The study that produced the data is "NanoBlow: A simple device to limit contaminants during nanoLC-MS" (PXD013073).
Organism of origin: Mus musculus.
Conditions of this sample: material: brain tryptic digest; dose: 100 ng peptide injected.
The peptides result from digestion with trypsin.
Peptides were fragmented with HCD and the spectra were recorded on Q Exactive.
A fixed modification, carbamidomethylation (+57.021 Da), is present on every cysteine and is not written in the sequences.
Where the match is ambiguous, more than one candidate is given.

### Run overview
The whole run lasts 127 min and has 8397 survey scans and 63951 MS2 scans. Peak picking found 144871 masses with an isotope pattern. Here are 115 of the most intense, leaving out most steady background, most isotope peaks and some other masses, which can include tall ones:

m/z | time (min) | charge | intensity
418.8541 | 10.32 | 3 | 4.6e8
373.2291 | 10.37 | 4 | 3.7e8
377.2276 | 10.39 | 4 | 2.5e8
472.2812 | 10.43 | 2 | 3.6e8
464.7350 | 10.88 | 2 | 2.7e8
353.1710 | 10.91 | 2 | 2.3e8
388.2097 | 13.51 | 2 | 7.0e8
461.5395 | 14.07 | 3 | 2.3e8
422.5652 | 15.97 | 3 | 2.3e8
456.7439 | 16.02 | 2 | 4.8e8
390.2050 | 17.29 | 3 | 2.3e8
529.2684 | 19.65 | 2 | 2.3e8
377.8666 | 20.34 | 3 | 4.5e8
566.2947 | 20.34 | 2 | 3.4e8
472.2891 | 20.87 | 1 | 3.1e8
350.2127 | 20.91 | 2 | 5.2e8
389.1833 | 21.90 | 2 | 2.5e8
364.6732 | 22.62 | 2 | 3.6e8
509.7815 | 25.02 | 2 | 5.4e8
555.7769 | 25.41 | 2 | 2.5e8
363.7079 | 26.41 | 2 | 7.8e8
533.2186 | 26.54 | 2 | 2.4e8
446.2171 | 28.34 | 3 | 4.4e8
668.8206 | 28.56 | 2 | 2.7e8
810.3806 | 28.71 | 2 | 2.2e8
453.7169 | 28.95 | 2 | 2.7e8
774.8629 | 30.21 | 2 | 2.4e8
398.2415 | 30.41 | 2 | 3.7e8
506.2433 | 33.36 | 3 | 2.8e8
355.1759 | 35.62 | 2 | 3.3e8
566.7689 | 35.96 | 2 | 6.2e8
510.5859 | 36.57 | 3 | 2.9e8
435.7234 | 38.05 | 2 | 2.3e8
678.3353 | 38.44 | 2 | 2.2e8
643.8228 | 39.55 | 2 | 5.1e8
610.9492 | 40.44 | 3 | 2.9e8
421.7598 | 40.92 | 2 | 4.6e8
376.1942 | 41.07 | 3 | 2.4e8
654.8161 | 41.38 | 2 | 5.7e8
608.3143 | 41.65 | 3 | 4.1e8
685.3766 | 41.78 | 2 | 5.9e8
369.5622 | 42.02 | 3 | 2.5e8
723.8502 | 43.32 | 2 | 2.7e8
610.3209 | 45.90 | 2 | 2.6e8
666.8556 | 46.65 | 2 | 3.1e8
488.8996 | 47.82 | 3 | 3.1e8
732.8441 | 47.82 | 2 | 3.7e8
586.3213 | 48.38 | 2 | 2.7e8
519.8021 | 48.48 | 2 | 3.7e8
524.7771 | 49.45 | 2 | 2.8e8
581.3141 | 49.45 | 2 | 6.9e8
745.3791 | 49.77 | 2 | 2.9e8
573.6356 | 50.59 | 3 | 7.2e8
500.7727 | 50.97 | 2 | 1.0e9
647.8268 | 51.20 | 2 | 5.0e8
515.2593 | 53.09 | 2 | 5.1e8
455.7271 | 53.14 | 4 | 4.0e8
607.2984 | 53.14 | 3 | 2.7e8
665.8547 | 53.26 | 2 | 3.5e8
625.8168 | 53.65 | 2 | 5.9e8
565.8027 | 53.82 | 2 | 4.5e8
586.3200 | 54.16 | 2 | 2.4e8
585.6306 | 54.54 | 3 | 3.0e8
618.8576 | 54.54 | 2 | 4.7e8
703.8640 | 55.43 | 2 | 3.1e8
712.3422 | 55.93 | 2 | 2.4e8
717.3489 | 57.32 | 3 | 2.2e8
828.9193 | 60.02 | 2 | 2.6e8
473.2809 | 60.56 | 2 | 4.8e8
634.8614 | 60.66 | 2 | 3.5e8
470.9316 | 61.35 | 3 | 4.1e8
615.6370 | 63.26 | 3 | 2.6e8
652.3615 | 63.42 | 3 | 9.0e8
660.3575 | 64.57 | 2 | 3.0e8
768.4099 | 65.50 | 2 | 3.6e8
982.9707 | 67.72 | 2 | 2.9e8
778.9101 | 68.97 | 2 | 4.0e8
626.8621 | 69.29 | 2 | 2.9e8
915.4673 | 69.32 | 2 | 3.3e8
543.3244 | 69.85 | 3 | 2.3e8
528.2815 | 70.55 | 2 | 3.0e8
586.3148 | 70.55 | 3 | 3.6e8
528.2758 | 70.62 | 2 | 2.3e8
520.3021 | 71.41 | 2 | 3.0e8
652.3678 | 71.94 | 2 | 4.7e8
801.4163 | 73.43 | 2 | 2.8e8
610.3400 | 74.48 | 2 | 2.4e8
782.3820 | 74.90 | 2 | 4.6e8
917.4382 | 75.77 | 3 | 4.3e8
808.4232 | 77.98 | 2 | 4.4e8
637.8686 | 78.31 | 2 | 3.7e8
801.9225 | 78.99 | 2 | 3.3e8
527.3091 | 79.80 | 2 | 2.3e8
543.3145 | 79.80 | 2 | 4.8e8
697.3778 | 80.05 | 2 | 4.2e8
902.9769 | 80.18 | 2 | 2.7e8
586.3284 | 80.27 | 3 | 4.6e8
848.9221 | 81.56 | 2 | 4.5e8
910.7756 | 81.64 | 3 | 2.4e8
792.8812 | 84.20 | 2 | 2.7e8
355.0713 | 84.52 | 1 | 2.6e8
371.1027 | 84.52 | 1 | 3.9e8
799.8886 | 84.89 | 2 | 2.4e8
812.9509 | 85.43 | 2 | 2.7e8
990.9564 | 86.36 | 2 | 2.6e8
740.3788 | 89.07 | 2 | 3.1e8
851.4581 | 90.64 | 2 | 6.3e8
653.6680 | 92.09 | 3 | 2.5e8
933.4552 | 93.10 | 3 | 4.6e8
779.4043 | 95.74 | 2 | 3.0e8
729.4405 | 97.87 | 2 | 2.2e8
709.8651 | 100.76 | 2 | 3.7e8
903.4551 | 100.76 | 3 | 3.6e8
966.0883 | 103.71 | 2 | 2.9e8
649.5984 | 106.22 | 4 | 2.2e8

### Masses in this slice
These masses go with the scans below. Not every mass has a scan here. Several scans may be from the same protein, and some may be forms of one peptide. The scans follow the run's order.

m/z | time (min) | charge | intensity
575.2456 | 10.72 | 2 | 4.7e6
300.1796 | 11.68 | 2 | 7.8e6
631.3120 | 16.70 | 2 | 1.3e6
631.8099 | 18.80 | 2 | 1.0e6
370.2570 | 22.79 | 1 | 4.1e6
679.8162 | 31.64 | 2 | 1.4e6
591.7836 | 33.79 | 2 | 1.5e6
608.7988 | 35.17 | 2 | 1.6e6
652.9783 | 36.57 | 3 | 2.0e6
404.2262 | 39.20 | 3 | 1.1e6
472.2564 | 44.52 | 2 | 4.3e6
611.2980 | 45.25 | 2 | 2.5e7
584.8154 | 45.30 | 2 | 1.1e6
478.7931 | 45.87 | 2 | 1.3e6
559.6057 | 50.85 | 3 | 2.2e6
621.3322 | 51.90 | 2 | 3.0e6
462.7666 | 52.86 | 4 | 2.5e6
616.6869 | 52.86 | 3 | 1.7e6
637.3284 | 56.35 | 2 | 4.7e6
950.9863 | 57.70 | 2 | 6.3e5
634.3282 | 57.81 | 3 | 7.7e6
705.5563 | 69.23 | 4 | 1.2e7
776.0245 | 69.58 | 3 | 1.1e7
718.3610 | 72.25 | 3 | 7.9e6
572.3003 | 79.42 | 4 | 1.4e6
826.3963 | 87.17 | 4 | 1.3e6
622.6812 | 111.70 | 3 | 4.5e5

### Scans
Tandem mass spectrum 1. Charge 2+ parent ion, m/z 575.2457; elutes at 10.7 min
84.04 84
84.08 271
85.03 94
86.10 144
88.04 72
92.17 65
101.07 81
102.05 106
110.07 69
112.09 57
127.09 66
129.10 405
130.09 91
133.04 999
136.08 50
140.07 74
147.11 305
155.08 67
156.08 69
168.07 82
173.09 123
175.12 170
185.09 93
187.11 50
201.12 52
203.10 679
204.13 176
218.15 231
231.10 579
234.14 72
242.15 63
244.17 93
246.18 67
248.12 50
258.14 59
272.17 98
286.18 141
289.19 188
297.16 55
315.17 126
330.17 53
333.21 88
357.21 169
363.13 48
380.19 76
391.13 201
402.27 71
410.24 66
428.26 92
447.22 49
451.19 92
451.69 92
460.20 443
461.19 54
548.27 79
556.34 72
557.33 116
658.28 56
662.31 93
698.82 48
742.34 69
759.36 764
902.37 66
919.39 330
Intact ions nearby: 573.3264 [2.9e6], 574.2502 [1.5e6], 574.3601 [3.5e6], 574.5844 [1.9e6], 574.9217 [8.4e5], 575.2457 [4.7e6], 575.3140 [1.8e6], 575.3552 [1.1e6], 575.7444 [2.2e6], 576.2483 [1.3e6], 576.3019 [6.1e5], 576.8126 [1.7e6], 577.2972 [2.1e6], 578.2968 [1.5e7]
Ranking: {"TECPNTNEGK": 0.99}
Protein: MICOS complex subunit Mic60 (Immt, Q8CAQ8)
Peak labels: 147.11 (y1), 204.13 (y2), 447.22 (y4), 548.27 (y5), 662.31 (y6), 759.36 (y7), 380.19 (y7++), 919.39 (y8), 460.20 (y8++), 231.10 (b2), 391.13 (b3), 129.10 (y1-H2O), 130.09 (y1-NH3), 187.11 (y2-NH3), 315.17 (y3-H2O), 742.34 (y7-NH3), 902.37 (y8-NH3), 451.19 (y8-H2O++), 451.69 (y8-NH3++), 203.10 (a2), 363.13 (a3), 84.04 (immonium E-H2O), 84.08 (immonium K-NH3), 102.05 (immonium E), 133.04 (immonium C(cam))

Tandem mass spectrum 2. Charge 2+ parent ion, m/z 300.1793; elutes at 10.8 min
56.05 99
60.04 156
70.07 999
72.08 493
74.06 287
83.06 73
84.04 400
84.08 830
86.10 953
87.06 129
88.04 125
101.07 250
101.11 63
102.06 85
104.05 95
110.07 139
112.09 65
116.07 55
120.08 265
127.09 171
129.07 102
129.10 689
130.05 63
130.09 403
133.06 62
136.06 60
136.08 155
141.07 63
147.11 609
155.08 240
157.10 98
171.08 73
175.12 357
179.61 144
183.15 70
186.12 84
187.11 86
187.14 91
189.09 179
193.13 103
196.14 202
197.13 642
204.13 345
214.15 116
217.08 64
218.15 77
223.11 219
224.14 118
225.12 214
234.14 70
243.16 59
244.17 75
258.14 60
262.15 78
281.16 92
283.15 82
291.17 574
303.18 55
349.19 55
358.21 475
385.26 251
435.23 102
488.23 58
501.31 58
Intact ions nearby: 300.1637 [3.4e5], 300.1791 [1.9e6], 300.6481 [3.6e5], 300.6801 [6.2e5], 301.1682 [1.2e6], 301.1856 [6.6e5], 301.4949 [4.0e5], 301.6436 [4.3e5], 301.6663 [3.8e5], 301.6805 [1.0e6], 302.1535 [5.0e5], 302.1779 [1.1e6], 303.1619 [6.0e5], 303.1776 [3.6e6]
Ranking: unknown

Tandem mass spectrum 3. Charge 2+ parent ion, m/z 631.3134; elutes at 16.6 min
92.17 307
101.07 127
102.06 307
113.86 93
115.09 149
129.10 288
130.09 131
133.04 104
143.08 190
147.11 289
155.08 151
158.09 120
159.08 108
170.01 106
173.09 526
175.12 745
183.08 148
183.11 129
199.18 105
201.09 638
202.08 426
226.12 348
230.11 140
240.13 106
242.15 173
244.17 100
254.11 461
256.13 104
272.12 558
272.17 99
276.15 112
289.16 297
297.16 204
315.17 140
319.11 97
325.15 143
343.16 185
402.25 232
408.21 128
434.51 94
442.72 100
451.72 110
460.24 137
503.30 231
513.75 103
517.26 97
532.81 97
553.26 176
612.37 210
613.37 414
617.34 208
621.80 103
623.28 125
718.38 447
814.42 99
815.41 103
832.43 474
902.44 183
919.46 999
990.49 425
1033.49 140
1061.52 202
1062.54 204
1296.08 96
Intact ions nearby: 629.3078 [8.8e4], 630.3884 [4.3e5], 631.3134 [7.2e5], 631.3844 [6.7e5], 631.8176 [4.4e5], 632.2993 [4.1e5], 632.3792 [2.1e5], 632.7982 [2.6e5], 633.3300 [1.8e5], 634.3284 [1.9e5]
Ranking: {"EAAASNTNTLNR": 0.99}
Protein: Voltage-dependent calcium channel gamma-8 subunit (Cacng8, Q8VHW2)
Peak labels: 175.12 (y1), 289.16 (y2), 402.25 (y3), 503.30 (y4), 617.34 (y5), 718.38 (y6), 832.43 (y7), 919.46 (y8), 990.49 (y9), 1061.52 (y10), 201.09 (b2), 272.12 (b3), 343.16 (b4), 158.09 (y1-NH3), 814.42 (y7-H2O), 815.41 (y7-NH3), 408.21 (y7-NH3++), 902.44 (y8-NH3), 451.72 (y8-NH3++), 183.08 (b2-H2O), 254.11 (b3-H2O), 325.15 (b4-H2O), 102.06 (a1), 173.09 (a2), 115.09 (int AA-CO), 143.08 (int AA), 159.08 (int AS), 202.08 (int SN), 230.11 (int AAS)

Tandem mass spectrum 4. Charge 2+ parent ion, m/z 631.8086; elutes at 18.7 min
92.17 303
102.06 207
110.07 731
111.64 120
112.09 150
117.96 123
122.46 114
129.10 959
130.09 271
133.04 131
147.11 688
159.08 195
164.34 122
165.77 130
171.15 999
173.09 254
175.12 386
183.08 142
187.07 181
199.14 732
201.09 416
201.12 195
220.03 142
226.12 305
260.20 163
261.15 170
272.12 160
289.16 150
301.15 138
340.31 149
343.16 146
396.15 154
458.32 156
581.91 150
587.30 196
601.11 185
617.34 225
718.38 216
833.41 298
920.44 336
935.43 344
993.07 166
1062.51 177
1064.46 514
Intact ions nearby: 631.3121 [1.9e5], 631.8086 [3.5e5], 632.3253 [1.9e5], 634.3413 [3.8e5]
Against scan 3, this peptide measures about 0.99 Da heavier. Recurring here: that scan's b2, b3, b4, y1, y2, y5 and y6. Shifted by that mass: that scan's y7 to 833.41, y8 to 920.44, y10 to 1062.51.
Ranking: {"EAAASN(deam)TNTLNR": 0.99}
Protein: Voltage-dependent calcium channel gamma-8 subunit (Cacng8, Q8VHW2)
Peak labels: 175.12 (y1), 289.16 (y2), 617.34 (y5), 718.38 (y6), 833.41 (y7), 920.44 (y8), 1062.51 (y10), 201.09 (b2), 272.12 (b3), 343.16 (b4), 183.08 (b2-H2O), 102.06 (a1), 173.09 (a2), 112.09 (immonium R-NH3)

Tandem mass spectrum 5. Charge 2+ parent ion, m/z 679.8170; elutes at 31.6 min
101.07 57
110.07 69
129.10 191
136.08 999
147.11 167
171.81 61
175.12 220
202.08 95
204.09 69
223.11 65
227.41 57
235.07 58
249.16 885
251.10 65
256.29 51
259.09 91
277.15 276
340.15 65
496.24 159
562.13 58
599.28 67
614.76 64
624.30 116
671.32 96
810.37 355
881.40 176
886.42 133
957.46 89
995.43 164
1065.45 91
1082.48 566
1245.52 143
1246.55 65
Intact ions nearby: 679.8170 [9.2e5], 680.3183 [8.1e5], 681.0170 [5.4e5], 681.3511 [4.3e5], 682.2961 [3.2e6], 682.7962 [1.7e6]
Ranking: {"IYSNAGEQSFDK": 0.99}
Protein: Metabotropic glutamate receptor 5 (Grm5, Q3UVX5)
Peak labels: 147.11 (y1), 496.24 (y4), 624.30 (y5), 810.37 (y7), 881.40 (y8), 995.43 (y9), 1082.48 (y10), 277.15 (b2), 129.10 (y1-H2O), 1065.45 (y10-NH3), 614.76 (y11-NH3++), 249.16 (a2), 202.08 (int SN), 251.10 (int YS), 101.07 (immonium Q), 136.08 (immonium Y)

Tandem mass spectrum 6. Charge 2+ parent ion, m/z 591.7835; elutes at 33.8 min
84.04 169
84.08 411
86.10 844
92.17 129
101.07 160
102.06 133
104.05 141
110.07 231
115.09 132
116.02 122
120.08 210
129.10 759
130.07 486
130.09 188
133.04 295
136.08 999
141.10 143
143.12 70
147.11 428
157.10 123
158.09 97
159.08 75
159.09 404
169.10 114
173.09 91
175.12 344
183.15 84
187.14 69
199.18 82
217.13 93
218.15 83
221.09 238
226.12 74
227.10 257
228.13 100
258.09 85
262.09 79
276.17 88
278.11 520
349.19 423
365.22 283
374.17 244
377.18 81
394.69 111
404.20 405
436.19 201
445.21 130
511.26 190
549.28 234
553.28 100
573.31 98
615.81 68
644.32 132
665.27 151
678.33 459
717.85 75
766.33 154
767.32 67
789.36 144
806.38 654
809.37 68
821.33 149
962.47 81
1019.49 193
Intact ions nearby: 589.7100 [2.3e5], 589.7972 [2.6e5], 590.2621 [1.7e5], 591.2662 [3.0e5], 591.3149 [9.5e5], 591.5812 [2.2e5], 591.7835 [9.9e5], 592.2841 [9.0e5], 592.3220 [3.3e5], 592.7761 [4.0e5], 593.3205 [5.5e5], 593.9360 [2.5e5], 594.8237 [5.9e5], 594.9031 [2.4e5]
Ranking: {"YGGVQEICTR": 0.99}
Protein: Plasma membrane calcium-transporting ATPase 4 (Atp2b4, Q6Q477)
Peak labels: 175.12 (y1), 276.17 (y2), 436.19 (y3), 549.28 (y4), 678.33 (y5), 806.38 (y6), 962.47 (y8), 1019.49 (y9), 221.09 (b2), 278.11 (b3), 377.18 (b4), 158.09 (y1-NH3), 789.36 (y6-NH3), 394.69 (y6-H2O++), 349.19 (a4), 84.04 (immonium E-H2O), 86.10 (immonium L/I), 101.07 (immonium Q), 102.06 (immonium E), 133.04 (immonium C(cam)), 136.08 (immonium Y)

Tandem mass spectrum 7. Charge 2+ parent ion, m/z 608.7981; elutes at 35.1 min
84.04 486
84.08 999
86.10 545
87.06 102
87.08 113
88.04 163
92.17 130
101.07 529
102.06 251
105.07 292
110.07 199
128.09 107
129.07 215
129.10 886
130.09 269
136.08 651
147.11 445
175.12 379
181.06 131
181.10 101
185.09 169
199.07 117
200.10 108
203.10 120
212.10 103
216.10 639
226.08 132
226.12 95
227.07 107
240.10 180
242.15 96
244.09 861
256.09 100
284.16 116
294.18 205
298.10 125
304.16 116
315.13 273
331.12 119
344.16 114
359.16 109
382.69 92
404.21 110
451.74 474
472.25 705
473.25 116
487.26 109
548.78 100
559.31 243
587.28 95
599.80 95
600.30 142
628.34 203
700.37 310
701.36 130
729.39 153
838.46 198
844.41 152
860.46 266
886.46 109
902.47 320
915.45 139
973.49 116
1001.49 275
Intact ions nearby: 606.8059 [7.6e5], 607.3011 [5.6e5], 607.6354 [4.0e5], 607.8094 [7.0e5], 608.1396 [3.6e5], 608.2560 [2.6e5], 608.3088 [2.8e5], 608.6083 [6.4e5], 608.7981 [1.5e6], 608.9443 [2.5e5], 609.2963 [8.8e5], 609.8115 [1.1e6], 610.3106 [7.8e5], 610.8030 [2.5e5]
Ranking: {"SQDSVLDPAER": 0.99}
Protein: Microtubule-actin cross-linking factor 1, isoforms 1/2/3/4 (Macf1, Q9QXZ0)
Peak labels: 175.12 (y1), 304.16 (y2), 472.25 (y4), 587.28 (y5), 700.37 (y6), 886.46 (y8), 1001.49 (y9), 216.10 (b2), 331.12 (b3), 199.07 (b2-NH3), 84.04 (immonium E-H2O), 86.10 (immonium L/I), 88.04 (immonium D), 101.07 (immonium Q), 102.06 (immonium E)

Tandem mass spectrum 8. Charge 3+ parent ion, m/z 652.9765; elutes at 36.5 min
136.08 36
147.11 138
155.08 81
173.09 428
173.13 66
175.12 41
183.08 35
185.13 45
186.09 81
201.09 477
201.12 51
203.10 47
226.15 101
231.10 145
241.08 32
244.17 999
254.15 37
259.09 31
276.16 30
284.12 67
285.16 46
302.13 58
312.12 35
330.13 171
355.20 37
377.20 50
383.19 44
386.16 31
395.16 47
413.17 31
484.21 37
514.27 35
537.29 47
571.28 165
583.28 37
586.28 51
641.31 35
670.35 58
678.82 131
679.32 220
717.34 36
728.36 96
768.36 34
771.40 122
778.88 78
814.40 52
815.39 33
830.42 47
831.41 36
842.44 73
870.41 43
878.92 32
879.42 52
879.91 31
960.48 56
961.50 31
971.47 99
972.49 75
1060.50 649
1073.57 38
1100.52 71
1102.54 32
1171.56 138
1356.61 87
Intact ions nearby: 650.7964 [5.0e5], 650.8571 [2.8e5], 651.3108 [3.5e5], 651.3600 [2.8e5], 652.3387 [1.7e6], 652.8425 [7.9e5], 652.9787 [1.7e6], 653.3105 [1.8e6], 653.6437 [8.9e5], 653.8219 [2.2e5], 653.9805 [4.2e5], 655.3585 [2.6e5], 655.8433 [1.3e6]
Ranking: {"AEEATVGQAEEATVGHTEK": 0.99}
Protein: A-kinase anchor protein 5 (Akap5, D3YVF0)
Peak labels: 147.11 (y1), 276.16 (y2), 377.20 (y3), 514.27 (y4), 571.28 (y5), 670.35 (y6), 771.40 (y7), 842.44 (y8), 971.47 (y9), 1100.52 (y10), 1171.56 (y11), 586.28 (y11++), 678.82 (y13++), 728.36 (y14++), 778.88 (y15++), 814.40 (y16++), 878.92 (y17++), 201.09 (b2), 330.13 (b3), 641.31 (y12-H2O++), 870.41 (y17-NH3++), 183.08 (b2-H2O), 312.12 (b3-H2O), 484.21 (b5-H2O), 583.28 (b6-H2O), 768.36 (b8-H2O), 173.09 (a2), 302.13 (a3), 173.13 (int TV-CO), 186.09 (int GQ), 201.12 (int TV), 203.10 (int TE-CO), 231.10 (int TE), 241.08 (int EE-H2O), 259.09 (int EE), 285.16 (int VGQ), 879.42 (y17++ 13C)

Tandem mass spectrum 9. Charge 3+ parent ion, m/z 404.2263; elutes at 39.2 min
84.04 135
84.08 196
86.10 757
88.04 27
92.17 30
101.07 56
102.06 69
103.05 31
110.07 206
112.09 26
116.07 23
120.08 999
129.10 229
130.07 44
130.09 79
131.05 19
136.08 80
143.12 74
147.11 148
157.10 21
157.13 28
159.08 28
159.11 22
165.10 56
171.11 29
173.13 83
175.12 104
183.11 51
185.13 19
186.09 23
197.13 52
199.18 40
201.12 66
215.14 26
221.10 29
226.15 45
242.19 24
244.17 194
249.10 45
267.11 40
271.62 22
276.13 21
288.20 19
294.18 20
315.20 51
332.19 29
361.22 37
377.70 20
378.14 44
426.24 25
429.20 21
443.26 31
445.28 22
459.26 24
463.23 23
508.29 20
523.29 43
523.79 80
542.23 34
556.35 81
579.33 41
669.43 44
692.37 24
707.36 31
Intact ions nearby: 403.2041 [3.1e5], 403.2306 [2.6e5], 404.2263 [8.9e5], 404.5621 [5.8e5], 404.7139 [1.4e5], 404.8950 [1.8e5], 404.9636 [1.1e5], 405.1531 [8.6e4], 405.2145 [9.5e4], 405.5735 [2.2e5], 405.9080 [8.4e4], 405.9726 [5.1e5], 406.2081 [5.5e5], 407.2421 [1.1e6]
Ranking: {"FQEHIIQAPK": 0.99}
Protein: Cysteine and histidine-rich domain-containing protein 1 (Chordc1, Q9D1P4)
Peak labels: 147.11 (y1), 244.17 (y2), 315.20 (y3), 443.26 (y4), 556.35 (y5), 669.43 (y6), 276.13 (b2), 542.23 (b4), 271.62 (b4++), 129.10 (y1-H2O), 130.09 (y1-NH3), 226.15 (y2-H2O), 426.24 (y4-NH3), 459.26 (y8-H2O++), 523.29 (y9-H2O++), 523.79 (y9-NH3++), 249.10 (int EH-H2O), 267.11 (int EH), 84.04 (immonium E-H2O), 84.08 (immonium K-NH3), 86.10 (immonium L/I), 101.07 (immonium Q), 102.06 (immonium E), 110.07 (immonium H), 120.08 (immonium F)

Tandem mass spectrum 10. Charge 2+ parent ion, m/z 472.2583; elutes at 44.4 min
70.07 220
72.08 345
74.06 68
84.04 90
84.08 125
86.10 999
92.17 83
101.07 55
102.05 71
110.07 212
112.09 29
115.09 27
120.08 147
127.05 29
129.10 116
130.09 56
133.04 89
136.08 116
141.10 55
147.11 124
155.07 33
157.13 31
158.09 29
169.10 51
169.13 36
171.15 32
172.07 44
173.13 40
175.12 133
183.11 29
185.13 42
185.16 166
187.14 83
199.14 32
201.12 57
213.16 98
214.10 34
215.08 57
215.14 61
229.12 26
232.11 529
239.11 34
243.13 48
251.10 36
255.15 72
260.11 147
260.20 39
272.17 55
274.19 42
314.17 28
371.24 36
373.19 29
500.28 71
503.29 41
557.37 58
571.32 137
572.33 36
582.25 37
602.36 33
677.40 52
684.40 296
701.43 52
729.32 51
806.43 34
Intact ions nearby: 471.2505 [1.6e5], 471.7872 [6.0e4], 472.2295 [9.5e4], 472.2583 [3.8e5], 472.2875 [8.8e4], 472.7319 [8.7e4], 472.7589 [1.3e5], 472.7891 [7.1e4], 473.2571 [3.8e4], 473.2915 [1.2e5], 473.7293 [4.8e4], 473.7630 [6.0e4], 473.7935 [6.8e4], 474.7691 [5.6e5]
Ranking: {"CVLAEVPR": 0.99}
Protein: Copine-6 (Cpne6, Q9Z140)
Peak labels: 175.12 (y1), 272.17 (y2), 371.24 (y3), 500.28 (y4), 571.32 (y5), 684.40 (y6), 260.11 (b2), 373.19 (b3), 158.09 (y1-NH3), 255.15 (y2-NH3), 133.04 (a1), 232.11 (a2), 157.13 (int LA-CO), 185.13 (int LA), 185.16 (int VL-CO), 201.12 (int EV-CO), 213.16 (int VL), 229.12 (int EV), 314.17 (int LAE), 70.07 (immonium P), 72.08 (immonium V), 84.04 (immonium E-H2O), 86.10 (immonium L/I), 102.05 (immonium E), 112.09 (immonium R-NH3)

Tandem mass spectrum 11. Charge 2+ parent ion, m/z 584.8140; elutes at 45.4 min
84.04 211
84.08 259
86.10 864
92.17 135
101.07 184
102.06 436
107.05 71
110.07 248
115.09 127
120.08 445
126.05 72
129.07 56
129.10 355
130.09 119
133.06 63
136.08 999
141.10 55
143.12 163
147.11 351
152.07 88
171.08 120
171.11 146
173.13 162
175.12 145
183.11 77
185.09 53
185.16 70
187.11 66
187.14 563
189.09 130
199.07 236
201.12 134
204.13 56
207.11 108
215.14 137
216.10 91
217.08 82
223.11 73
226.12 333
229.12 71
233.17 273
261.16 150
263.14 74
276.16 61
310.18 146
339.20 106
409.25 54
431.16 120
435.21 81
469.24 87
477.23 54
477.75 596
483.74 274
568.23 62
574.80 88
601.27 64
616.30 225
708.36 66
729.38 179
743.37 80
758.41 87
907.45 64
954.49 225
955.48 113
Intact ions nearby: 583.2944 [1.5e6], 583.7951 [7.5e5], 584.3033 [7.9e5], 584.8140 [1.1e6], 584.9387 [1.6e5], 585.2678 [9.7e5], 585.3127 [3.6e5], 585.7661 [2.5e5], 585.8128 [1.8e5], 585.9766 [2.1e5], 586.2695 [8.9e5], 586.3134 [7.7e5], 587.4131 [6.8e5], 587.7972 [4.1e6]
Ranking: {"TLPQLPNEEK": 0.99}
Protein: Centrosomal protein of 170 kDa (Cep170, Q6A065)
Peak labels: 147.11 (y1), 276.16 (y2), 616.30 (y5), 729.38 (y6), 954.49 (y8), 477.75 (y8++), 215.14 (b2), 129.10 (y1-H2O), 130.09 (y1-NH3), 469.24 (y8-NH3++), 187.14 (a2), 339.20 (int LPQ), 84.04 (immonium E-H2O), 84.08 (immonium K-NH3), 86.10 (immonium L/I), 101.07 (immonium Q), 102.06 (immonium E)

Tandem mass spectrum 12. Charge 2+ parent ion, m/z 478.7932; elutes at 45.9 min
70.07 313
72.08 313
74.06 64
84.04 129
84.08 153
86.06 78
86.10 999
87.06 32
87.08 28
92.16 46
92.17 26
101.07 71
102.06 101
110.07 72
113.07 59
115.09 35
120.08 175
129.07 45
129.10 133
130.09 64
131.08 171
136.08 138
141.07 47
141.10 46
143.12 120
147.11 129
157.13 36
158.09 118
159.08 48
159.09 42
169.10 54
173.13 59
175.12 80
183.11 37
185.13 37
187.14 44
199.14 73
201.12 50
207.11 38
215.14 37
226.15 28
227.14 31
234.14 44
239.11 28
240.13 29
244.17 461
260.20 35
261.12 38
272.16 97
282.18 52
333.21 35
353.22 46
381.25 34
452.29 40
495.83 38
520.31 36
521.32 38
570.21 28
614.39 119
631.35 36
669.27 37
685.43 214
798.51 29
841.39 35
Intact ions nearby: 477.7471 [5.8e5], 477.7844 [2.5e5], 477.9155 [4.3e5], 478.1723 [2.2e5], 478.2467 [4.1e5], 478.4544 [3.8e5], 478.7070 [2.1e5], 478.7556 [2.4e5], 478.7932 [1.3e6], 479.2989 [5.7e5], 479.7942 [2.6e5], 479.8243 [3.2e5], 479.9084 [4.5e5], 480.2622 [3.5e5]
Ranking: {"ASLAPEKLK": 0.99}
Protein: LisH domain-containing protein ARMC9 (Armc9, Q9D2I5)
Peak labels: 147.11 (y1), 260.20 (y2), 614.39 (y5), 685.43 (y6), 798.51 (y7), 159.08 (b2), 272.16 (b3), 129.10 (y1-H2O), 130.09 (y1-NH3), 141.07 (b2-H2O), 131.08 (a2), 244.17 (a3), 141.10 (int AP-CO), 157.13 (int LA-CO), 169.10 (int AP), 173.13 (int SL-CO), 183.11 (int SL-H2O), 185.13 (int LA), 201.12 (int SL), 282.18 (int LAP), 70.07 (immonium P), 84.04 (immonium E-H2O), 84.08 (immonium K-NH3), 86.10 (immonium L/I), 102.06 (immonium E)

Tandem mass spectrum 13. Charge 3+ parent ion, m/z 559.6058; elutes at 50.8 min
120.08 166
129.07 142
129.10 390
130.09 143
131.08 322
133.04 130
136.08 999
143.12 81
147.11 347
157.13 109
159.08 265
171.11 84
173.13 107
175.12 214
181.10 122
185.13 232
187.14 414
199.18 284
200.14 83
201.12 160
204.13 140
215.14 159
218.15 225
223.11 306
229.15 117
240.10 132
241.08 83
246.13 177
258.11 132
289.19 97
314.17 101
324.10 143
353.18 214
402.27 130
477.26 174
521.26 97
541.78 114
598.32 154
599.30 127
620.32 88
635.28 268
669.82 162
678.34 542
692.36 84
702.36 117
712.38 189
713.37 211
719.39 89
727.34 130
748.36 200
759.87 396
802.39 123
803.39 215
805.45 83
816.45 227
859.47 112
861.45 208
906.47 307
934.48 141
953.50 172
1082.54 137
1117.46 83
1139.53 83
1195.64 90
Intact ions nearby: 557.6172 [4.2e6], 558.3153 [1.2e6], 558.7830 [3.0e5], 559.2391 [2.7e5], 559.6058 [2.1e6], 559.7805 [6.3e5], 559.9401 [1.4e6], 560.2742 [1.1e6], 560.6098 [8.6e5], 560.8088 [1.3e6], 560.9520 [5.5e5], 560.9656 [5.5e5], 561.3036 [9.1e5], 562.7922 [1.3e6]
Ranking: {"ASYCIEHGDLELAAK": 0.99}
Protein: MICOS complex subunit Mic60 (Immt, Q8CAQ8)
Peak labels: 147.11 (y1), 218.15 (y2), 289.19 (y3), 402.27 (y4), 816.45 (y8), 953.50 (y9), 477.26 (y9++), 1082.54 (y10), 541.78 (y10++), 1195.64 (y11), 598.32 (y11++), 678.34 (y12++), 759.87 (y13++), 803.39 (y14++), 159.08 (b2), 129.10 (y1-H2O), 130.09 (y1-NH3), 200.14 (y2-H2O), 201.12 (y2-NH3), 669.82 (y12-NH3++), 131.08 (a2), 157.13 (int LA-CO), 185.13 (int LA), 314.17 (int ELA), 324.10 (int YC), 133.04 (immonium C(cam)), 136.08 (immonium Y)

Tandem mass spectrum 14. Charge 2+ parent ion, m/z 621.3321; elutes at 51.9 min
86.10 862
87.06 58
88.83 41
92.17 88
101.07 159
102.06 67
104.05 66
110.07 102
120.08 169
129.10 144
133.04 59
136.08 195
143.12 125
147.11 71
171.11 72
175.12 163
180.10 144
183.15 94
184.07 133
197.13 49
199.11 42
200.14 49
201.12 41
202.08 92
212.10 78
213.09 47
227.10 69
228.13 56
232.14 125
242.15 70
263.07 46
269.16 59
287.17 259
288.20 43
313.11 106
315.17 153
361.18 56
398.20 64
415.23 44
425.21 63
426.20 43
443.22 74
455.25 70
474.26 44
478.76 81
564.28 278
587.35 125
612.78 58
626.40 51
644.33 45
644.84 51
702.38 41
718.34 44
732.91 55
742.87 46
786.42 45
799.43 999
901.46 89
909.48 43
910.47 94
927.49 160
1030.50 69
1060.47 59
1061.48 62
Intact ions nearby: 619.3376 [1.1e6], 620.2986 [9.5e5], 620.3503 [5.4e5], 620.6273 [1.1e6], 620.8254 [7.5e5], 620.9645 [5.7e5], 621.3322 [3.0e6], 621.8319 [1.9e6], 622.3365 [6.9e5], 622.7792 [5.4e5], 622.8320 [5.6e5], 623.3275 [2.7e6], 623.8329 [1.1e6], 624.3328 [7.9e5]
Ranking: {"GSGLQPDLIEGR": 0.99}
Protein: Ankyrin-1 (Ank1, Q02357)
Peak labels: 175.12 (y1), 232.14 (y2), 361.18 (y3), 474.26 (y4), 587.35 (y5), 702.38 (y6), 799.43 (y7), 927.49 (y8), 202.08 (b3), 315.17 (b4), 443.22 (b5), 909.48 (y8-H2O), 455.25 (y8-H2O++), 184.07 (b3-H2O), 425.21 (b5-H2O), 426.20 (b5-NH3), 287.17 (a4), 415.23 (a5), 143.12 (int GL-CO), 171.11 (int GL), 213.09 (int PD), 242.15 (int LQ), 86.10 (immonium L/I), 101.07 (immonium Q), 102.06 (immonium E)

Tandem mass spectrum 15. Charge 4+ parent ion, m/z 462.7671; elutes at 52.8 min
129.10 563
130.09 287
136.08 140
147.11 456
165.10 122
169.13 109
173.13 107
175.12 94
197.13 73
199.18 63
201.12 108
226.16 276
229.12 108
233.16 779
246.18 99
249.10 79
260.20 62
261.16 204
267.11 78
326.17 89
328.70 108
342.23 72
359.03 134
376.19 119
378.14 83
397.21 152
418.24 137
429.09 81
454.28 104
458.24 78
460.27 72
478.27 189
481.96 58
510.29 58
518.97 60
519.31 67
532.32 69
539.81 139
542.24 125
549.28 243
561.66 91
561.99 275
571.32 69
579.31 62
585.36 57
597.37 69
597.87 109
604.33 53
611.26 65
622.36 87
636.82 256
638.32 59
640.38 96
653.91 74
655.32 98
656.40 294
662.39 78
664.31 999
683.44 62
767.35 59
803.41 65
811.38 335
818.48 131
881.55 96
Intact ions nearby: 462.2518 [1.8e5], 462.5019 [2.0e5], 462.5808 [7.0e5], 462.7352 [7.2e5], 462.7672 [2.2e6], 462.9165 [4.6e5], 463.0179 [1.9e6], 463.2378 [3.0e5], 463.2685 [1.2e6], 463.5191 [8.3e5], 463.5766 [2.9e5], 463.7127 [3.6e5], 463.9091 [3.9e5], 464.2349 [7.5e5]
Compared with scan 9, the neutral mass is about 637.38 Da heavier. The peaks in common include scan 9's b4 and y1. Shifted by that mass: that scan's y2 to 881.55 (y8 here).
Ranking: {"FQEHIIQAPKPVEAIK": 0.99}
Protein: Cysteine and histidine-rich domain-containing protein 1 (Chordc1, Q9D1P4)
Peak labels: 147.11 (y1), 260.20 (y2), 460.27 (y4), 656.40 (y6), 328.70 (y6++), 881.55 (y8), 597.37 (y11++), 653.91 (y12++), 481.96 (y13+++), 542.24 (b4), 655.32 (b5), 129.10 (y1-H2O), 130.09 (y1-NH3), 532.32 (y10-NH3++), 376.19 (b6-NH3++), 326.17 (int PVE), 397.21 (int PVEA), 510.29 (int PVEAI), 622.36 (int PKPVEA)

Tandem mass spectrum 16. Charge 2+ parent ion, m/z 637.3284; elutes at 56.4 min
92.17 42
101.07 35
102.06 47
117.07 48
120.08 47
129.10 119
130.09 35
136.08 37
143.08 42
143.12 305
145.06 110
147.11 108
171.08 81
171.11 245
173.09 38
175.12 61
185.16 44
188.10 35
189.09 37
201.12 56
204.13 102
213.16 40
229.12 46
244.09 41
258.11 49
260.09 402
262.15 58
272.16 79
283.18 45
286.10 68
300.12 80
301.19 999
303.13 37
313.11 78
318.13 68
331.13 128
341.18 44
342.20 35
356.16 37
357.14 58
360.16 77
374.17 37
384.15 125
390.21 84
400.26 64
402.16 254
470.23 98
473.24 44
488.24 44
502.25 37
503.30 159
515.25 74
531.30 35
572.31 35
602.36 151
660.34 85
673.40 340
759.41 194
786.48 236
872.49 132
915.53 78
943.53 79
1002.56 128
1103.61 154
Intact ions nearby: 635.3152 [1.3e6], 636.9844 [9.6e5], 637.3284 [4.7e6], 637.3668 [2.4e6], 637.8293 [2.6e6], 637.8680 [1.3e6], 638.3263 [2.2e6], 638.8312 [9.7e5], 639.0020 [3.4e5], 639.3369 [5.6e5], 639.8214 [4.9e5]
Ranking: {"SGDAAIVEMVPGK": 0.99}
Protein: Elongation factor 1-alpha 2 (Eef1a2, P62631)
Peak labels: 147.11 (y1), 204.13 (y2), 301.19 (y3), 400.26 (y4), 531.30 (y5), 660.34 (y6), 759.41 (y7), 872.49 (y8), 943.53 (y9), 145.06 (b2), 260.09 (b3), 331.13 (b4), 402.16 (b5), 515.25 (b6), 129.10 (y1-H2O), 130.09 (y1-NH3), 283.18 (y3-H2O), 313.11 (b4-H2O), 384.15 (b5-H2O), 117.07 (a2), 303.13 (a4), 374.17 (a5), 143.08 (int AA), 185.16 (int IV-CO), 201.12 (int VE-CO), 213.16 (int IV), 229.12 (int VE), 244.09 (int GDA), 258.11 (int DAA), 342.20 (int IVE), 360.16 (int VEM), 473.24 (int IVEM), 102.06 (immonium E)

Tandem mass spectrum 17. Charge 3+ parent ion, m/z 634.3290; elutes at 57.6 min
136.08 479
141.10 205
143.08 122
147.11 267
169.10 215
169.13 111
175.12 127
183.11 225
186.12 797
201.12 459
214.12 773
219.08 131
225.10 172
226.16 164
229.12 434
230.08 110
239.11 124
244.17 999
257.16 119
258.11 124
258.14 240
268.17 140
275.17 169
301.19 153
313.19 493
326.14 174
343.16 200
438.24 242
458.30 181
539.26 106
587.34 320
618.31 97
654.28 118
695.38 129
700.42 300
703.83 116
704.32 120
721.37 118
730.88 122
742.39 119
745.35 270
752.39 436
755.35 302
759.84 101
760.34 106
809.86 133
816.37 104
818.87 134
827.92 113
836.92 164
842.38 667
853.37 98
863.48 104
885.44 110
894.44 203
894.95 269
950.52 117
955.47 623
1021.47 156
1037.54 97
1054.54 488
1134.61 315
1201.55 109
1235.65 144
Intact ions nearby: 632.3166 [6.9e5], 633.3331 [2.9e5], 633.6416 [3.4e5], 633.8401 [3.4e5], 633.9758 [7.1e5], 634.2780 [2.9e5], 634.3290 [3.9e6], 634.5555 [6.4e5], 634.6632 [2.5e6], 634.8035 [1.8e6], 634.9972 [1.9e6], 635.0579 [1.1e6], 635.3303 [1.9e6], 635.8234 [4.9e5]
Ranking: {"LDNVSHTPSSYIETLPK": 0.99}
Protein: Nucleosome assembly protein 1-like 4 (Nap1l4, Q78ZA7)
Peak labels: 147.11 (y1), 244.17 (y2), 458.30 (y4), 587.34 (y5), 700.42 (y6), 863.48 (y7), 950.52 (y8), 1037.54 (y9), 1134.61 (y10), 1235.65 (y11), 836.92 (y15++), 894.44 (y16++), 229.12 (b2), 343.16 (b3), 1201.55 (b11), 226.16 (y2-H2O), 721.37 (y13-H2O++), 827.92 (y15-H2O++), 885.44 (y16-H2O++), 1021.47 (b10-NH3), 201.12 (a2), 326.14 (int SHT), 136.08 (immonium Y), 894.95 (y16++ 13C)

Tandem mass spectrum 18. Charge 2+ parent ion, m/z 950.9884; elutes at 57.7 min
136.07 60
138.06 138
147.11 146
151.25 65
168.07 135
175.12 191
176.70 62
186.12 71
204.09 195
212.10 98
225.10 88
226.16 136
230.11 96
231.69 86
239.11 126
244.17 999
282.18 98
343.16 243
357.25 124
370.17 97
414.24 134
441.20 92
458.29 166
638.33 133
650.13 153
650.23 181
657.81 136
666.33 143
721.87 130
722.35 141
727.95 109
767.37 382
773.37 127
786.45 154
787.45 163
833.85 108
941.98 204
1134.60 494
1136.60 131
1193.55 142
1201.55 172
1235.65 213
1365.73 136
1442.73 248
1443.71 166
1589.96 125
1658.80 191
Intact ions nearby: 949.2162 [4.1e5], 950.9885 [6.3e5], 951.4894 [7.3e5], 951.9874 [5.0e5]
The same neutral mass as scan 17, at another charge and at about the same time. Recurring here: scan 17's b3, b11, y1, y2, y4, y10 and y11.
Ranking: {"LDNVSHTPSSYIETLPK": 0.99}
Protein: Nucleosome assembly protein 1-like 4 (Nap1l4, Q78ZA7)
Peak labels: 147.11 (y1), 244.17 (y2), 357.25 (y3), 458.29 (y4), 1134.60 (y10), 1235.65 (y11), 343.16 (b3), 666.33 (b6), 767.37 (b7), 1201.55 (b11), 722.35 (b13++), 226.16 (y2-H2O), 1442.73 (y13-NH3), 721.87 (y13-NH3++), 638.33 (a6), 941.98 (prec-H2O++), 225.10 (int SH), 239.11 (int HT), 136.07 (immonium Y)

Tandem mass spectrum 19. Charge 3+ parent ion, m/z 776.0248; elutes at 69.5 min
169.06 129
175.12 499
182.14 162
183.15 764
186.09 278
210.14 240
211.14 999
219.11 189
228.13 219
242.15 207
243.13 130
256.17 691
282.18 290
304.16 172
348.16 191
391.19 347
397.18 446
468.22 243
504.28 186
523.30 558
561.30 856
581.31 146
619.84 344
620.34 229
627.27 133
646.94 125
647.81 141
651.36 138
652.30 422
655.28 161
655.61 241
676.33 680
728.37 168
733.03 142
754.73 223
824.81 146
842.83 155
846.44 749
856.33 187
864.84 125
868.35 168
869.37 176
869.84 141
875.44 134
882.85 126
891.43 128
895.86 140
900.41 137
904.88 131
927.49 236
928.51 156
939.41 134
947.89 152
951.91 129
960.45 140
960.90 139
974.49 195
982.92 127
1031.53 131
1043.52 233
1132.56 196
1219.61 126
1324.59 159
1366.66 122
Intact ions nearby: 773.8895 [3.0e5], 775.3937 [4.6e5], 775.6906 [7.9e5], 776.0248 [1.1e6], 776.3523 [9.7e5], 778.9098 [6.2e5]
Ranking: {"TNGLGNHANESAHNMTDGLSER isolated at M+1": 0.60, "TN(deam)GLGNHANESAHNMTDGLSER": 0.10}
Deamidation and a 13C precursor both add about 1 Da.
Protein: Palmdelphin (Palmd, Q9JHU2), if the peptide is right
Peak labels, assuming the first: 175.12 (y1), 304.16 (y2), 391.19 (y3), 504.28 (y4), 561.30 (y5), 676.33 (y6), 652.30 (b13++)

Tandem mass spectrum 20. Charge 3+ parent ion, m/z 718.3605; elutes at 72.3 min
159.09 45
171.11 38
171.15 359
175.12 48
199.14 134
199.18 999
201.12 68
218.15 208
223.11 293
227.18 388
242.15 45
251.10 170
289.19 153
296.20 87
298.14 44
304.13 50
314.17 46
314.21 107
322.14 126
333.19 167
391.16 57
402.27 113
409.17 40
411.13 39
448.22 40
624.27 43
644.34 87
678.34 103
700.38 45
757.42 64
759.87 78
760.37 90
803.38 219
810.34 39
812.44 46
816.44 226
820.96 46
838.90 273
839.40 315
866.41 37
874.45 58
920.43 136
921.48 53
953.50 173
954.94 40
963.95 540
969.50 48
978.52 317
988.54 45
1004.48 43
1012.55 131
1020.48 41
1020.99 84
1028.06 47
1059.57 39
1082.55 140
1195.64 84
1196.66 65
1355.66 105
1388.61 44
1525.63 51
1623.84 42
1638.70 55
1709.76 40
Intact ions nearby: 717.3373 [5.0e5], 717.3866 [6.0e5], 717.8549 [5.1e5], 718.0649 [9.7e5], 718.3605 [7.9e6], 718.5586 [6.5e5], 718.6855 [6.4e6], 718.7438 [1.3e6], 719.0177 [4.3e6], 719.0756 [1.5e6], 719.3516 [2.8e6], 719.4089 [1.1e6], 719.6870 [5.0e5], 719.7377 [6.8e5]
Against scan 13, the neutral mass is about 476.26 Da heavier. Shared peaks include scan 13's y4, y8, y9, y10, y11, y12++, y13++ and y14++.
Ranking: {"LLSYASYCIEHGDLELAAK": 0.99}
Protein: MICOS complex subunit Mic60 (Immt, Q8CAQ8)
Peak labels: 218.15 (y2), 289.19 (y3), 402.27 (y4), 816.44 (y8), 953.50 (y9), 1082.55 (y10), 1195.64 (y11), 1355.66 (y12), 678.34 (y12++), 759.87 (y13++), 803.38 (y14++), 838.90 (y15++), 920.43 (y16++), 963.95 (y17++), 1020.48 (y18++), 227.18 (b2), 314.21 (b3), 201.12 (y2-NH3), 954.94 (y17-H2O++), 296.20 (b3-H2O), 199.18 (a2), 223.11 (int SY-CO), 251.10 (int SY), 304.13 (int SYA-H2O), 322.14 (int SYA), 409.17 (int SYAS), 411.13 (int SYC), 760.37 (y13++ 13C), 839.40 (y15++ 13C), 1020.99 (y18++ 13C)
Probable second peptide in the scan: VVDSLQLTGTKPVATPVDWK/3 at m/z 718.74, with 199.14 (b2), 314.17 (b3), 333.19 (y2), 448.22 (y3), 644.34 (y5), 1012.55 (y9)

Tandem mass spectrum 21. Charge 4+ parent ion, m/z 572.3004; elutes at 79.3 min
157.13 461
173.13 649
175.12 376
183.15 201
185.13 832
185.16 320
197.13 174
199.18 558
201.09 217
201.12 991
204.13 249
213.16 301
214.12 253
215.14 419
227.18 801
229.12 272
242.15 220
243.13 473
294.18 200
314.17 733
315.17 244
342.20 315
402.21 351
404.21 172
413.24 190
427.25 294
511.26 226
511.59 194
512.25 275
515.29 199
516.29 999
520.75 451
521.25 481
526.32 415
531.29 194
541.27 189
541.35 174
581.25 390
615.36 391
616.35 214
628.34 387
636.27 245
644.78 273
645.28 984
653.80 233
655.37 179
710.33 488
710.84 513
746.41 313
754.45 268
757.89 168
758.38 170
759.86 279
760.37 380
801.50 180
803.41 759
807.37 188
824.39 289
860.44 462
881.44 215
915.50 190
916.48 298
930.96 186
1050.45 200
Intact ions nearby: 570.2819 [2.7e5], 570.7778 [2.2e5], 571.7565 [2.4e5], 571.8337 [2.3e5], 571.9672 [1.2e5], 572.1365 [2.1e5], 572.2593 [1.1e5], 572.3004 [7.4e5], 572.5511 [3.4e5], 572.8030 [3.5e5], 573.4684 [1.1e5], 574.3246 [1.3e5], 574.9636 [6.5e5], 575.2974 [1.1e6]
Ranking: {"LAELVIEVLQQNEEHHAEGK": 0.99}
Protein: a variant or close relative of Calcium-dependent secretion activator 1 (Cadps, Q80TJ1)
Peak labels: 204.13 (y2), 404.21 (y4), 541.27 (y5), 807.37 (y7), 1050.45 (y9), 653.80 (y11++), 710.33 (y12++), 759.86 (y13++), 824.39 (y14++), 185.13 (b2), 314.17 (b3), 427.25 (b4), 526.32 (b5), 315.17 (y3-H2O), 581.25 (y10-NH3++), 644.78 (y11-H2O++), 645.28 (y11-NH3++), 157.13 (a2), 342.20 (int ELV), 413.24 (int AELV), 710.84 (y12++ 13C), 760.37 (y13++ 13C)

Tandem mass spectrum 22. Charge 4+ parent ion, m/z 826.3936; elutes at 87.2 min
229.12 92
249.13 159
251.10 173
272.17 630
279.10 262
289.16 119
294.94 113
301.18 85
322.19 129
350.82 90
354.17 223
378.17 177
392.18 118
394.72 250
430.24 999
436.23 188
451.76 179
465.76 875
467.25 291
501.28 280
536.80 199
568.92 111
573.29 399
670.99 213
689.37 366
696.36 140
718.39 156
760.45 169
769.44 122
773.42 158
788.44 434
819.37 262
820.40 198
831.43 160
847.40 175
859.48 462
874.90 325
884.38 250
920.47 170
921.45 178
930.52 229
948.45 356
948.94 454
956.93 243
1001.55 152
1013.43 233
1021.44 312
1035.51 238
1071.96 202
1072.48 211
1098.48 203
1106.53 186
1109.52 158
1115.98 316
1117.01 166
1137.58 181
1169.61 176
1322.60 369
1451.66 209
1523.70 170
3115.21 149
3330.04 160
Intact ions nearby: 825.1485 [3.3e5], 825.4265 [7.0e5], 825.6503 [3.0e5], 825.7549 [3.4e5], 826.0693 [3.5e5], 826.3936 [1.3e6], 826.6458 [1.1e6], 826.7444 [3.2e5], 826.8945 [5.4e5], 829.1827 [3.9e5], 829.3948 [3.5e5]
Ranking: {"ALHPAAAGVAAAASTEFENAESEADFSIHFNR isolated at M+1": 0.45, "ALHPAAAGVAAAASTEFEN(deam)AESEADFSIHFNR": 0.25}
Deamidation and a 13C precursor both add about 1 Da.
Protein: Centrosomal protein of 170 kDa (Cep170, Q6A065), if the peptide is right
Peak labels, assuming the first: 289.16 (y2), 436.23 (y3), 573.29 (y4), 773.42 (y6), 920.47 (y7), 1035.51 (y8), 1106.53 (y9), 1322.60 (y11), 1451.66 (y12), 956.93 (y16++), 1021.44 (y17++), 1071.96 (y18++), 322.19 (b3), 689.37 (b8), 788.44 (b9), 394.72 (b9++), 859.48 (b10), 430.24 (b10++), 930.52 (b11), 465.76 (b11++), 1001.55 (b12), 501.28 (b12++), 536.80 (b13++), 760.45 (a9), 378.17 (int TEF)

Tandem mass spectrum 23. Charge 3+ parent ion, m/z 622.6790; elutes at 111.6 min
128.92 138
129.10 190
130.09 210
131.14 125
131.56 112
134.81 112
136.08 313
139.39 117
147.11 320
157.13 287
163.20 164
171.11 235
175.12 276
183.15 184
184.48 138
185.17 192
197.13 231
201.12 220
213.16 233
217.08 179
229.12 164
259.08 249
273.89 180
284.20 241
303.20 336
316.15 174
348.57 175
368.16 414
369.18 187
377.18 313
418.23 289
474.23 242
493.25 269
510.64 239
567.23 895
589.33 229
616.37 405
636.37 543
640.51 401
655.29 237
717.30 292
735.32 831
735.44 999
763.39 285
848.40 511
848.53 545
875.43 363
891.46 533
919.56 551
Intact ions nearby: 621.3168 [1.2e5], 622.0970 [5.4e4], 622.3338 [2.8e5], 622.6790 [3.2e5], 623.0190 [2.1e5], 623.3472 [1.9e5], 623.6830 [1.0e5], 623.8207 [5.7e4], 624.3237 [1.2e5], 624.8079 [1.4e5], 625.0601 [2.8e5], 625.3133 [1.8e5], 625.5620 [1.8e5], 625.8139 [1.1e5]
Ranking: {"EHWNPAIVALVYNVLK": 0.99}
Protein: Serine/threonine-protein phosphatase 2A 56 kDa regulatory subunit epsilon isoform (Ppp2r5e, Q61151)
Peak labels: 147.11 (y1), 636.37 (y5), 735.44 (y6), 848.53 (y7), 919.56 (y8), 567.23 (b4), 735.32 (b6), 368.16 (b6++), 848.40 (b7), 474.23 (b8++), 129.10 (y1-H2O), 130.09 (y1-NH3), 717.30 (b6-H2O), 171.11 (int VA), 185.17 (int IV-CO), 213.16 (int IV), 284.20 (int AIV), 377.18 (int VYN), 136.08 (immonium Y)

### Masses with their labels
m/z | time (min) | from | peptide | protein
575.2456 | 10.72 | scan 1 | TECPNTNEGK | Immt
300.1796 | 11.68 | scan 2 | no label | -
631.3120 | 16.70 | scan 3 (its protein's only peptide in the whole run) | EAAASNTNTLNR | Cacng8 (rests on one peptide)
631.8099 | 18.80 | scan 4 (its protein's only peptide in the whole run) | EAAASN(deam)TNTLNR | Cacng8 (rests on one peptide)
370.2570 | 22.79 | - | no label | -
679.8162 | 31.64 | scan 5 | IYSNAGEQSFDK | Grm5
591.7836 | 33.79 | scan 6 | YGGVQEICTR | Atp2b4
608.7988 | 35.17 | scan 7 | SQDSVLDPAER | Macf1
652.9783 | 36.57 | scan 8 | AEEATVGQAEEATVGHTEK | Akap5
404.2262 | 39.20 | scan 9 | FQEHIIQAPK | Chordc1
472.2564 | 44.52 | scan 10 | CVLAEVPR | Cpne6
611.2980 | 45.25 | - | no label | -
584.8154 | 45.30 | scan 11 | TLPQLPNEEK | Cep170
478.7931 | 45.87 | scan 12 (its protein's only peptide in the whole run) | ASLAPEKLK | Armc9 (rests on one peptide)
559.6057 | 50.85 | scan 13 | ASYCIEHGDLELAAK | Immt
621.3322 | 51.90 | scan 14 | GSGLQPDLIEGR | Ank1
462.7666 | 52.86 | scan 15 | FQEHIIQAPKPVEAIK | Chordc1
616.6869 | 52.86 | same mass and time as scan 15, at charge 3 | FQEHIIQAPKPVEAIK | Chordc1
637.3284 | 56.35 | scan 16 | SGDAAIVEMVPGK | Eef1a2
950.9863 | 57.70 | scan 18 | LDNVSHTPSSYIETLPK | Nap1l4
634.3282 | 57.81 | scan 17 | LDNVSHTPSSYIETLPK | Nap1l4
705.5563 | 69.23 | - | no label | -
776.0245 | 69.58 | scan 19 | TNGLGNHANESAHNMTDGLSER isolated at M+1 (uncertain) | Palmd, if the peptide is right
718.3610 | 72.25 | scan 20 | LLSYASYCIEHGDLELAAK | Immt
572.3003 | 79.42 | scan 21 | LAELVIEVLQQNEEHHAEGK | a variant or close relative of Cadps
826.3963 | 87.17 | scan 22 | ALHPAAAGVAAAASTEFENAESEADFSIHFNR isolated at M+1 (only a guess) | Cep170, if the peptide is right
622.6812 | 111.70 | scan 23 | EHWNPAIVALVYNVLK | Ppp2r5e

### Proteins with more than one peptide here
- Scans 1, 13 and 20: 3 peptides of MICOS complex subunit Mic60 (Immt, Q8CAQ8). These scans cover residues 170-179 and 689-707 of its 757 residues.
- Scans 9 and 15: 2 peptides of Cysteine and histidine-rich domain-containing protein 1 (Chordc1, Q9D1P4). These scans cover residues 92-107 of its 331 residues.